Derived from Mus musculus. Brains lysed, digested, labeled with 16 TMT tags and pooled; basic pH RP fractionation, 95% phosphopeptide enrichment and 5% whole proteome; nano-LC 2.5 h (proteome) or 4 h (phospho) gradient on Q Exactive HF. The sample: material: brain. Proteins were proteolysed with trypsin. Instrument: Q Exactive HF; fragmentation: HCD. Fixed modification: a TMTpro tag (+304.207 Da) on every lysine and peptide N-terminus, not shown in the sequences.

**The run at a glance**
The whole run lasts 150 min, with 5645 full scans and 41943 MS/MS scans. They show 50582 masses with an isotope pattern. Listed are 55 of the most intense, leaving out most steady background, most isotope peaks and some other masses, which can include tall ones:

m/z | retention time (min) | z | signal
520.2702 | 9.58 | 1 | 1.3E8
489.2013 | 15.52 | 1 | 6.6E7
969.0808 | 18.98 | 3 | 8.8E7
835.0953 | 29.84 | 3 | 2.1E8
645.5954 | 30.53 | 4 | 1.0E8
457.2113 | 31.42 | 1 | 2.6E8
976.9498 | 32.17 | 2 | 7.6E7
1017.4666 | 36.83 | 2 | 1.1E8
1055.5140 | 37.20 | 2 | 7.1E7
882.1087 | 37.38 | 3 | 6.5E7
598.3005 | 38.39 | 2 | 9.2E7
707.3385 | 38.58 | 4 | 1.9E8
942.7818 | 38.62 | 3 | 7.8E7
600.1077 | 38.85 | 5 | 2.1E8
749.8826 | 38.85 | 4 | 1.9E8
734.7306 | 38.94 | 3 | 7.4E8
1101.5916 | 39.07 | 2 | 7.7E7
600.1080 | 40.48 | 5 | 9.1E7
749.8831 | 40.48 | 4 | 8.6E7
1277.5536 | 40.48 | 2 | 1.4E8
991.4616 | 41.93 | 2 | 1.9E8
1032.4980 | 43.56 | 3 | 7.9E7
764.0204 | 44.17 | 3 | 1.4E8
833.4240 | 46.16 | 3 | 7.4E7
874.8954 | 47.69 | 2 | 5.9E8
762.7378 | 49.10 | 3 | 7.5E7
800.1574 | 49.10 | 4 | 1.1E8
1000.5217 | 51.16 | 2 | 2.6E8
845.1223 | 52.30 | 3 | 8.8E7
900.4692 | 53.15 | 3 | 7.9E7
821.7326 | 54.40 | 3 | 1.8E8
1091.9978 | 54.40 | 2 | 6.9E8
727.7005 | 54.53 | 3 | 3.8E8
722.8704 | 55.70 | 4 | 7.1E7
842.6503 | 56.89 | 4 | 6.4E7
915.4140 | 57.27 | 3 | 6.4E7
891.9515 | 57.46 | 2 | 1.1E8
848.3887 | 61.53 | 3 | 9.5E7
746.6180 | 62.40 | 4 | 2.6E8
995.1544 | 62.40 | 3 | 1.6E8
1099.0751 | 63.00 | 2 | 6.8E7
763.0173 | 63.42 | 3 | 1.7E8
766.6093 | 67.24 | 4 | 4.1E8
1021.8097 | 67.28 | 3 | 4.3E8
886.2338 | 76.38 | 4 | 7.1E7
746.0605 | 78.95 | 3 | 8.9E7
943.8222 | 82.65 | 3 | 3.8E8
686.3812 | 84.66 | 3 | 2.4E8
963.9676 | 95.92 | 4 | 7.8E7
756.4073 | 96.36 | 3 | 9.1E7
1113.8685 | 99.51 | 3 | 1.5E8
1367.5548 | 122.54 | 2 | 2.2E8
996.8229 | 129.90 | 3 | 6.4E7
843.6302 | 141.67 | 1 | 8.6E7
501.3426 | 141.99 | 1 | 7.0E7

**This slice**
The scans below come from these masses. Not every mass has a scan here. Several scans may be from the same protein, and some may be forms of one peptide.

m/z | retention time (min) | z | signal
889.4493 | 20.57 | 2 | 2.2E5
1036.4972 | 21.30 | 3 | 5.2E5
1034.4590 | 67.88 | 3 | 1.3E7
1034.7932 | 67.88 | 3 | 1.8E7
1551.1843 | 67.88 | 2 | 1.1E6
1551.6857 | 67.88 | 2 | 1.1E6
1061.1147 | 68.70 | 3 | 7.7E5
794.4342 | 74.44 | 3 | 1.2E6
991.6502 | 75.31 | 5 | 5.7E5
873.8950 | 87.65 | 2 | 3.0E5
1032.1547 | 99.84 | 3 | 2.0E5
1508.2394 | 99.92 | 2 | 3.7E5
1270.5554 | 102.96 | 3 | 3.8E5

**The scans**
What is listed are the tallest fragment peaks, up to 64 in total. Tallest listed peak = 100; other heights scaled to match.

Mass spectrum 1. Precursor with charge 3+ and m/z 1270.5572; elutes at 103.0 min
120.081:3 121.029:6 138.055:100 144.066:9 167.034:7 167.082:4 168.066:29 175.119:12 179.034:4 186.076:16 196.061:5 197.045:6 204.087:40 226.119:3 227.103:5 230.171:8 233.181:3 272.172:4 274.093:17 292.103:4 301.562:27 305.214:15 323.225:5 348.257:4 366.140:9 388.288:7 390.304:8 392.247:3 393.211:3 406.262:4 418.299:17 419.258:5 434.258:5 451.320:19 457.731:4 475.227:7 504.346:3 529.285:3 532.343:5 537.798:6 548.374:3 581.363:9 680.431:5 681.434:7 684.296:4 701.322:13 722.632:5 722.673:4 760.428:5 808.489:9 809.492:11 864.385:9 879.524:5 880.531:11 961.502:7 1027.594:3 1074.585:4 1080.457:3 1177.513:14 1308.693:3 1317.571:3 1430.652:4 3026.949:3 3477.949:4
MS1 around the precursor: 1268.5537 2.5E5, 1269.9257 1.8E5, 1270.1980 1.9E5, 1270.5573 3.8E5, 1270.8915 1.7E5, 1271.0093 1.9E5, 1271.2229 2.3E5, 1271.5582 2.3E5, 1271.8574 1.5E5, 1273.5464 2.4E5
Ion assignments: y1 at 175.119, y4 at 475.227, y6 at 701.322, y7 at 864.385, y9 at 1080.457, y10 at 1177.513, b1 at 419.258, b2 at 532.343, b4 at 760.428, b6 at 961.502, b7 at 1074.585, b9 at 1308.693, y6-NH3 at 684.296, y12-H3PO4 at 1317.571, y13-H3PO4 at 1430.652, a2 at 504.346, immonium F at 120.081, tag ion at 305.214
Top candidate: NLNNSNLFSPVNHDS[Phospho]EDLAS[Phospho]PSEYPENGER [moderate]; or NLNNSNLFS[Phospho]PVNHDSEDLAS[Phospho]PSEYPENGER [very low]
The site of the modification is ambiguous.

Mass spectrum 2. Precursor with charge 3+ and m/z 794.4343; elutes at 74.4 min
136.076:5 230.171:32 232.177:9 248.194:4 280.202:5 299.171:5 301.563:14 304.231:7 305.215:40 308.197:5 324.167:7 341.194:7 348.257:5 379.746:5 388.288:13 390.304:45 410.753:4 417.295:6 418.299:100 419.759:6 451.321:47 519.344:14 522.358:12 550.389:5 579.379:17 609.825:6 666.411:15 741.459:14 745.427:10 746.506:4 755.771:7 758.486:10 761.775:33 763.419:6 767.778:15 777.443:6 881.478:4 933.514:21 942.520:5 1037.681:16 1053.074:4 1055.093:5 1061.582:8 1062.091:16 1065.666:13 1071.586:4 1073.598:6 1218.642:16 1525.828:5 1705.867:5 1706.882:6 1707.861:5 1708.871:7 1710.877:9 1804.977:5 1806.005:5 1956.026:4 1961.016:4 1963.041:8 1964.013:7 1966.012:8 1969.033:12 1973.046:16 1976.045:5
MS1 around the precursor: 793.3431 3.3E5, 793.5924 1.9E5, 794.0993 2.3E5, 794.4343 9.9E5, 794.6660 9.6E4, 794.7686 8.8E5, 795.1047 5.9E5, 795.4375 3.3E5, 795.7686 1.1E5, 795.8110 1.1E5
Ion assignments: y1 at 451.321, y2 at 522.358, y3 at 579.379, y4 at 666.411, b1 at 418.299, b4 at 758.486, b4²⁺ at 379.746, b7 at 1065.666, y5-NH3 at 777.443, y11-H3PO4 at 1218.642, y11-H3PO4²⁺ at 609.825, y14-H3PO4 at 1525.828, y14-H3PO4²⁺ at 763.419, y17-H3PO4²⁺ at 933.514, b4-NH3 at 741.459, b5-NH3²⁺ at 419.759, b13-H3PO4²⁺ at 745.427, b16-H3PO4²⁺ at 881.478, a1 at 390.304, a7 at 1037.681, p-H3PO4³⁺ at 761.775, PPL internal at 308.197, PSR internal at 341.194, tag ion at 305.215
Top candidate: LPSRPPLPGSGGS[Phospho]QSGAK [low]; or LPSRPPLPGS[Phospho]GGSQSGAK [low]
The site of the modification is ambiguous.

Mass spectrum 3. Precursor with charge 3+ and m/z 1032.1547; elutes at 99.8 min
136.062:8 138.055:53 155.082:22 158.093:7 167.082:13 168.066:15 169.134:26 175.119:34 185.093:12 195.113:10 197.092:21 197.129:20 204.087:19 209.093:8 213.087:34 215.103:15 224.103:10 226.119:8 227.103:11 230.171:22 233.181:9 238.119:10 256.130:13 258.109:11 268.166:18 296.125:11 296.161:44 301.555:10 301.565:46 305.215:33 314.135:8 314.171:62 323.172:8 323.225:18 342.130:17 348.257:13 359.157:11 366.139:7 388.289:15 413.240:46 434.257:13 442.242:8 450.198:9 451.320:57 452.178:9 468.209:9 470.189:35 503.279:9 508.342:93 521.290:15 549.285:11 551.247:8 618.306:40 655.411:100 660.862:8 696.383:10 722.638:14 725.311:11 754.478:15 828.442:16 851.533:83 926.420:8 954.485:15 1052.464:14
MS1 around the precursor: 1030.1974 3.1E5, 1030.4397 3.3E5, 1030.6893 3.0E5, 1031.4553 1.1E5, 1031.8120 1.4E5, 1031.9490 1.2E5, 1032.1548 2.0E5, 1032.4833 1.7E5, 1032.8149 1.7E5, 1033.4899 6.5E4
Ion assignments: y1 at 451.320, y2 at 508.342, y3 at 655.411, y4 at 754.478, y5 at 851.533, y9²⁺ at 660.862, b1 at 434.257, b2 at 549.285, b5 at 926.420, b3-H3PO4 at 618.306, b5-H3PO4 at 828.442, b7-H3PO4 at 1052.464, a2 at 521.290, PGT-H2O internal at 238.119, PGT internal at 256.130, PLG internal at 268.166, TPD-H2O internal at 296.125, TPD internal at 314.135, PDE internal at 342.130, PGTPD internal at 468.209, PDEQ internal at 470.189, tag ion at 305.215
Top candidate: EDS[Phospho]PLGS[Phospho]PGSQPGTPDEQPVFGK [high]; or EDS[Phospho]PLGSPGSQPGT[Phospho]PDEQPVFGK [very low]
The site of the modification is ambiguous.

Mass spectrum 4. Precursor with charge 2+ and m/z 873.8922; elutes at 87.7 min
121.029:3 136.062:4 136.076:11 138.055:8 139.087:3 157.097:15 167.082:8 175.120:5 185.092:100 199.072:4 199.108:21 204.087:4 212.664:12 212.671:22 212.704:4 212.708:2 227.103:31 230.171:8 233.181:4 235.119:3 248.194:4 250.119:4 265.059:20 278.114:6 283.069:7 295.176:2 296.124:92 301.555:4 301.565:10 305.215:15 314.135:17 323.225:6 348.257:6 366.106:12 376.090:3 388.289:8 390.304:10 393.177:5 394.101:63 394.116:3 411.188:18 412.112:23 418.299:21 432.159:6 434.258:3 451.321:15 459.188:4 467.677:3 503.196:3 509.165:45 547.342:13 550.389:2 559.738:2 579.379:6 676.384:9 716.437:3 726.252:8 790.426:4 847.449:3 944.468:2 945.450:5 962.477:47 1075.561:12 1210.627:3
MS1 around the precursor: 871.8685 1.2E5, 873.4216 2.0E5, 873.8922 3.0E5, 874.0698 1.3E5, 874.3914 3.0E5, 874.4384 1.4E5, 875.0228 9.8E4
Ion assignments: y2 at 283.069, y3 at 412.112, y4 at 509.165, b1 at 418.299, b2 at 547.342, b3 at 676.384, b4 at 790.426, b5 at 847.449, b6 at 962.477, b7 at 1075.561, y2-H3PO4 at 185.092, y2-H2O at 265.059, y3-H3PO4 at 314.135, y3-H2O at 394.101, y4-H3PO4 at 411.188, b6-H2O at 944.468, b6-NH3 at 945.450, a1 at 390.304, PE-CO internal at 199.108, PE internal at 227.103, immonium Y at 136.076, tag ion at 305.215
Top candidate: LEENGDLYPES[Phospho]P [very high]

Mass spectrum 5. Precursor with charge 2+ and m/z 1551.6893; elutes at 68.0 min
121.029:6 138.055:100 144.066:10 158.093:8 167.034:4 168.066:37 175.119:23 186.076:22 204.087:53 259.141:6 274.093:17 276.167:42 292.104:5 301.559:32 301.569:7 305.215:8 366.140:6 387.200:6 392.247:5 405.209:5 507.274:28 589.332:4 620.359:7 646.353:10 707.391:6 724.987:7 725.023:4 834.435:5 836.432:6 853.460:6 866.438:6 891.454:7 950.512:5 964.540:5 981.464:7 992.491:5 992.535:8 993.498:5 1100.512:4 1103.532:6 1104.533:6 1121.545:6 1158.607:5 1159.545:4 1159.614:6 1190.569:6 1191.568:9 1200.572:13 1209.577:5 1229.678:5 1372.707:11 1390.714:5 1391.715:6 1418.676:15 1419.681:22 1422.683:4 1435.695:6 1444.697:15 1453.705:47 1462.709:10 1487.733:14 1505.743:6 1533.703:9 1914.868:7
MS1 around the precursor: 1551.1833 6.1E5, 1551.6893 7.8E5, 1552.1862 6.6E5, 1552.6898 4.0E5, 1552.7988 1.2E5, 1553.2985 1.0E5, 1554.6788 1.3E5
Ion assignments: y1 at 175.119, y2 at 276.167, y3 at 405.209, y5 at 589.332, y6 at 646.353, y8 at 834.435, y9 at 891.454, y11 at 1121.545, b1 at 392.247, b2 at 507.274, b3 at 620.359, b4 at 707.391, b5 at 836.432, b6 at 992.535, y1-NH3 at 158.093, y2-NH3 at 259.141, y3-H2O at 387.200, y11-H2O at 1103.532, y12-H3PO4 at 1190.569, y14-H3PO4 at 1418.676, y15-H3PO4 at 1533.703, b8-H3PO4 at 1158.607, b10-H3PO4 at 1372.707, b11-H3PO4 at 1487.733, a6 at 964.540, tag ion at 305.215, y11-H2O iso1 at 1104.533, b8-H3PO4 iso1 at 1159.614, y12-H3PO4 iso1 at 1191.568, y14-H3PO4 iso1 at 1419.681
Top candidate: SDISERPS[Phospho]VDDVES[Phospho]ETGSTGALETR selected as M+1 [high]

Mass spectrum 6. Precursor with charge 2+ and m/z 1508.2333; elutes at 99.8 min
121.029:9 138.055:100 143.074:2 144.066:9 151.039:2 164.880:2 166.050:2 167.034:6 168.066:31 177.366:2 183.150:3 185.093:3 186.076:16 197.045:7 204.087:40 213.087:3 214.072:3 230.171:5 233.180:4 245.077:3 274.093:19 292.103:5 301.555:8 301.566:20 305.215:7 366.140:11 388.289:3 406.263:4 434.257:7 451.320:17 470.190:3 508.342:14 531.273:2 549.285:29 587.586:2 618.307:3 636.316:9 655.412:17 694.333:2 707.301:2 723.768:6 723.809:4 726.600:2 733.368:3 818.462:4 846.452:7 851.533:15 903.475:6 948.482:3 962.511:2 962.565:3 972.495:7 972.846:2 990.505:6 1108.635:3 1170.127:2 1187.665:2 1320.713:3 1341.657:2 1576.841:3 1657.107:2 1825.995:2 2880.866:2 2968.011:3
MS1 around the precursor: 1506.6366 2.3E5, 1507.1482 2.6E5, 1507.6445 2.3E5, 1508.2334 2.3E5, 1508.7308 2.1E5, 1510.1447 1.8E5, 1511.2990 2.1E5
Ion assignments: y1 at 451.320, y2 at 508.342, y3 at 655.412, y5 at 851.533, y7 at 1108.635, y9 at 1320.713, b1 at 434.257, b2 at 549.285, b3 at 636.316, b4 at 733.368, b5 at 846.452, b6 at 903.475, b7 at 990.505, y6-NH3 at 962.565, b2-H2O at 531.273, b3-H2O at 618.307, b7-H2O at 972.495, b11-H2O at 1341.657, a1 at 406.263, a5 at 818.462, a7 at 962.511, PDEQ internal at 470.190, tag ion at 305.215
Top candidate: EDSPLGSPGSQPGT[Phospho]PDEQPVFGK selected as M+1 [moderate]; or EDSPLGSPGS[Phospho]QPGTPDEQPVFGK selected as M+1 [very low]
The site of the modification is ambiguous.

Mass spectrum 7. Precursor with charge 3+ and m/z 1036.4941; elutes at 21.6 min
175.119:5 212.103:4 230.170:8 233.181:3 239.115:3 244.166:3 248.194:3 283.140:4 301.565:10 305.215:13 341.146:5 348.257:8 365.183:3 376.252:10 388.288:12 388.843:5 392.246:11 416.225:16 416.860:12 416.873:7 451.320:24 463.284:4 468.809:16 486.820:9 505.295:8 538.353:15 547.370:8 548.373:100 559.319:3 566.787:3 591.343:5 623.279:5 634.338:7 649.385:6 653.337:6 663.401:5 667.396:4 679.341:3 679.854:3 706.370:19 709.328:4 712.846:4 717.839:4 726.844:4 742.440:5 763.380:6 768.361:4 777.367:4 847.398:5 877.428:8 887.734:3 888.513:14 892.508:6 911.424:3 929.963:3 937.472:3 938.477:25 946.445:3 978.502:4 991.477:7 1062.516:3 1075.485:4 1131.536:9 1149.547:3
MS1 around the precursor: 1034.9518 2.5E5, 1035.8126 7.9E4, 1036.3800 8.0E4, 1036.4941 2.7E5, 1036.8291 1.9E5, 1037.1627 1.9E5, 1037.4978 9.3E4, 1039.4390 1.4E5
Ion assignments: y1 at 451.320, y2 at 548.373, y3 at 663.401, y5 at 888.513, b1 at 392.246, b2 at 463.284, b3 at 591.343, b4 at 706.370, b6 at 877.428, b7 at 991.477, b8 at 1062.516, b9 at 1149.547, b9-H2O at 1131.536, b12-H3PO4²⁺ at 726.844, b13-H3PO4²⁺ at 777.367, PN internal at 212.103, HT internal at 239.115, PNA internal at 283.140, PQD internal at 341.146, PNAPQD internal at 623.279, tag ion at 305.215
Top candidate: SAQDGNNASPS[Phospho]HTASQPNAPQDPK [moderate]; or SAQDGNNAS[Phospho]PSHTASQPNAPQDPK [very low]; or SAQDGNNASPSHT[Phospho]ASQPNAPQDPK [very low]
The site of the modification is ambiguous.

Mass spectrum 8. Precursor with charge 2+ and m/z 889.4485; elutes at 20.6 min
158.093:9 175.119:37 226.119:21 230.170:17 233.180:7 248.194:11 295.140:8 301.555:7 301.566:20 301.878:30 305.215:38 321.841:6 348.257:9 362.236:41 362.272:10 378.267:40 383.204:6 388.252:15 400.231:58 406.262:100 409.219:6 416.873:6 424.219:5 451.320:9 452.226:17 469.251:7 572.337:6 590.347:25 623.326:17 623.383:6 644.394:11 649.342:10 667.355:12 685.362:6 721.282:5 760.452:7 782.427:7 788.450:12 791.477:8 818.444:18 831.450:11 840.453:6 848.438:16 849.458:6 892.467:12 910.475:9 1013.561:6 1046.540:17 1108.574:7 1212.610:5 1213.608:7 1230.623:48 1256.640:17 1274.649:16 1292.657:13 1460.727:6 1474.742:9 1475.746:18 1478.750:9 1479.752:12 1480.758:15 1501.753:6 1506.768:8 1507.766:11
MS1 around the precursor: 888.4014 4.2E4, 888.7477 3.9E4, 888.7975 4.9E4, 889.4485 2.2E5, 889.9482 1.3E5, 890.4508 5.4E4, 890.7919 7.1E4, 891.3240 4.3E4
Ion assignments: y1 at 175.119, y3 at 400.231, b1 at 406.262, b3 at 590.347, b5 at 788.450, b7 at 1013.561, y1-NH3 at 158.093, y3-NH3 at 383.204, y4-H3PO4 at 469.251, y6-H3PO4 at 667.355, y8-H3PO4 at 892.467, y12-H3PO4 at 1274.649, b3-H2O at 572.337, a1 at 378.267, a5 at 760.452, p-H3PO4²⁺ at 840.453, PTPQ internal at 424.219, tag ion at 305.215
Top candidate: TPSPTPQPTS[Phospho]PQR [moderate]

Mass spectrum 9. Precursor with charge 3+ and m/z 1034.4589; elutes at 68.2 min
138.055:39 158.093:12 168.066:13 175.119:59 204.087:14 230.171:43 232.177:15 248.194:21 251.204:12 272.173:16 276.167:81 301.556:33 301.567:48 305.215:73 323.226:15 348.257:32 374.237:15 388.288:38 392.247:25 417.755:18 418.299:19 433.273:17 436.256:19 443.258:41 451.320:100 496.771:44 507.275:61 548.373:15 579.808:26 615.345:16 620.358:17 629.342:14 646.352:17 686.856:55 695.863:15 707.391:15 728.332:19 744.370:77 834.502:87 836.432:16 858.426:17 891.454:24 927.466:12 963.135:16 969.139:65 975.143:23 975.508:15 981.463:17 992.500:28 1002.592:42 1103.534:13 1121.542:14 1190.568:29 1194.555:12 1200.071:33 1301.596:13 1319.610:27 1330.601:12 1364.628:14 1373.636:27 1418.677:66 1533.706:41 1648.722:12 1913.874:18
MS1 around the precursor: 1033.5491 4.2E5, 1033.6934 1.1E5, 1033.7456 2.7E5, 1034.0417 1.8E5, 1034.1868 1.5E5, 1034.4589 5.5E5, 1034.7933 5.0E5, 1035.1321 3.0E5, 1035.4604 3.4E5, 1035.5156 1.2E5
Ion assignments: y1 at 175.119, y2 at 276.167, y6 at 646.352, y9 at 891.454, y10 at 992.500, y11 at 1121.542, b1 at 392.247, b2 at 507.275, b3 at 620.358, b4 at 707.391, b5 at 836.432, b6²⁺ at 496.771, y1-NH3 at 158.093, y11-H2O at 1103.534, y12-H3PO4 at 1190.568, y13-H3PO4 at 1319.610, y14-H3PO4 at 1418.677, y15-H3PO4 at 1533.706, y16-H3PO4 at 1648.722, b6-NH3 at 975.508, b8-H3PO4²⁺ at 579.808, b9-H3PO4²⁺ at 629.342, b10-H3PO4²⁺ at 686.856, b11-H3PO4²⁺ at 744.370, b13-H3PO4²⁺ at 858.426, tag ion at 305.215
Top candidate: SDISERPS[Phospho]VDDVES[Phospho]ETGSTGALETR [very high]

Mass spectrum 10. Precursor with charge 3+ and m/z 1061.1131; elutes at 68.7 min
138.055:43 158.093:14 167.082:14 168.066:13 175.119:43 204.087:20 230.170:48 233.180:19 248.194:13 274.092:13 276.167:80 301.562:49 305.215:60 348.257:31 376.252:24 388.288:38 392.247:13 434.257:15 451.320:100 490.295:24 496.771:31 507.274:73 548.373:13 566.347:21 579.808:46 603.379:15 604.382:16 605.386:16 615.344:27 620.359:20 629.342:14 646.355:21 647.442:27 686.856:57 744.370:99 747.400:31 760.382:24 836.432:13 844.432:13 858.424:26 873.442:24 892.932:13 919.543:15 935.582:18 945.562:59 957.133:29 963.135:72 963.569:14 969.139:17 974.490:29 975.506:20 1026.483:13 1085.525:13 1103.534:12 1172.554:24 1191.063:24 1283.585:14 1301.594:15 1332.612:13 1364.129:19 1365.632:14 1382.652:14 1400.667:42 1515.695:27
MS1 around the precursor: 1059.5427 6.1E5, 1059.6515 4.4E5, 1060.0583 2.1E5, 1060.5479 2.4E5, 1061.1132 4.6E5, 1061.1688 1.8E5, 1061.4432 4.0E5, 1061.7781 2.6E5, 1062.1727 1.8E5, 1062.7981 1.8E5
Compared with scan 9, this peptide measures about 79.96 Da heavier. Shared peaks include scan 9's b1, b2, b3, b5, b6²⁺, y1, y2 and y6.
Ion assignments: y1 at 175.119, y2 at 276.167, y6 at 646.355, y7 at 747.400, b1 at 392.247, b2 at 507.274, b3 at 620.359, b5 at 836.432, b6²⁺ at 496.771, y1-NH3 at 158.093, y9-H3PO4 at 873.442, y10-H3PO4 at 974.490, y11-H3PO4 at 1103.534, b6-NH3 at 975.506, b8-H3PO4²⁺ at 579.808, b9-H3PO4²⁺ at 629.342, b10-H3PO4²⁺ at 686.856, b11-H3PO4²⁺ at 744.370, b13-H3PO4²⁺ at 858.424, tag ion at 305.215
Top candidate: SDISERPS[Phospho]VDDVES[Phospho]ETGS[Phospho]TGALETR [high]; or SDISERPS[Phospho]VDDVES[Phospho]ETGST[Phospho]GALETR [very low]
The site of the modification is ambiguous.

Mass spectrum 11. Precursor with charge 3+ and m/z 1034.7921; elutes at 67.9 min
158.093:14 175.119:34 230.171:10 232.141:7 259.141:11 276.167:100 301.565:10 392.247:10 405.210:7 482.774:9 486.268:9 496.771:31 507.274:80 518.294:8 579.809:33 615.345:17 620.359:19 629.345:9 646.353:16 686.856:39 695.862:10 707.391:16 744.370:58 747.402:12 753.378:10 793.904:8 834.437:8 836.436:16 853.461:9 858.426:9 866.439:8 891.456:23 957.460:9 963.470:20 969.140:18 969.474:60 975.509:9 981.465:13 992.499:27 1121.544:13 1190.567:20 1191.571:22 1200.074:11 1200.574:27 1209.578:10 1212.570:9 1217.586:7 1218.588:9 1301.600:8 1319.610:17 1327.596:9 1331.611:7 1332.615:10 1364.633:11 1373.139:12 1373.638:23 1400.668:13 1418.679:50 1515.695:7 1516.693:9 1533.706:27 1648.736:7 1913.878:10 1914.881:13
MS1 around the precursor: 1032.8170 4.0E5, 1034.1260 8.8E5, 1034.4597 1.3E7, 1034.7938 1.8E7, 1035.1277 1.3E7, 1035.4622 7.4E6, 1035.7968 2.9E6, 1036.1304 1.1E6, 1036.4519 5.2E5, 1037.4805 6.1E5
Ion assignments: y1 at 175.119, y2 at 276.167, y3 at 405.210, y4 at 518.294, y6 at 646.353, y7 at 747.402, y8 at 834.437, y9 at 891.456, y10 at 992.499, y11 at 1121.544, b1 at 392.247, b2 at 507.274, b3 at 620.359, b4 at 707.391, b5 at 836.436, b6²⁺ at 496.771, y1-NH3 at 158.093, y2-NH3 at 259.141, y12-H3PO4 at 1190.567, y13-H3PO4 at 1319.610, y14-H3PO4 at 1418.679, y15-H3PO4 at 1533.706, y16-H3PO4 at 1648.736, b6-NH3 at 975.509, b8-H3PO4²⁺ at 579.809, b9-H3PO4²⁺ at 629.345, b10-H3PO4²⁺ at 686.856, b11-H3PO4²⁺ at 744.370, b12-H3PO4²⁺ at 793.904, b13-H3PO4²⁺ at 858.426, ISER internal at 486.268, y12-H3PO4 iso1 at 1191.571
Top candidate: SDISERPS[Phospho]VDDVES[Phospho]ETGSTGALETR selected as M+1 [very high]

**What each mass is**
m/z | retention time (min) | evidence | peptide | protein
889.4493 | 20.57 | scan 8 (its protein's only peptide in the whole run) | TPSPTPQPTS[Phospho]PQR (uncertain) | Mast4, if the peptide is right (rests on one peptide)
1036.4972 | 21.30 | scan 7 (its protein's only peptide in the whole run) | SAQDGNNASPS[Phospho]HTASQPNAPQDPK (site uncertain) | Dzip3 (rests on one peptide)
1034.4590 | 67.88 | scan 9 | SDISERPS[Phospho]VDDVES[Phospho]ETGSTGALETR | C2cd2l
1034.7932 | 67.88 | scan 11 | SDISERPS[Phospho]VDDVES[Phospho]ETGSTGALETR selected as M+1 | C2cd2l
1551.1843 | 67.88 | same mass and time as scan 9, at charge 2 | SDISERPS[Phospho]VDDVES[Phospho]ETGSTGALETR | C2cd2l
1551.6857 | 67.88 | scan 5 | SDISERPS[Phospho]VDDVES[Phospho]ETGSTGALETR selected as M+1 | C2cd2l
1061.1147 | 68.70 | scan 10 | SDISERPS[Phospho]VDDVES[Phospho]ETGS[Phospho]TGALETR (site uncertain) | C2cd2l
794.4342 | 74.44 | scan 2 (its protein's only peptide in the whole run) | LPSRPPLPGSGGS[Phospho]QSGAK (site uncertain) | Ppme1 (rests on one peptide)
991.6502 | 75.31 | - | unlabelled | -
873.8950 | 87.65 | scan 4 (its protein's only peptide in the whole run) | LEENGDLYPES[Phospho]P | Wdr41 (rests on one peptide)
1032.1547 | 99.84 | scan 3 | EDS[Phospho]PLGS[Phospho]PGSQPGTPDEQPVFGK (site uncertain) | Ermn
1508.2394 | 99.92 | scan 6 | EDSPLGSPGSQPGT[Phospho]PDEQPVFGK selected as M+1 (site uncertain) | Ermn
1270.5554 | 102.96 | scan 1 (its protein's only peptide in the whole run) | NLNNSNLFSPVNHDS[Phospho]EDLAS[Phospho]PSEYPENGER (site uncertain) | Nup98 (rests on one peptide)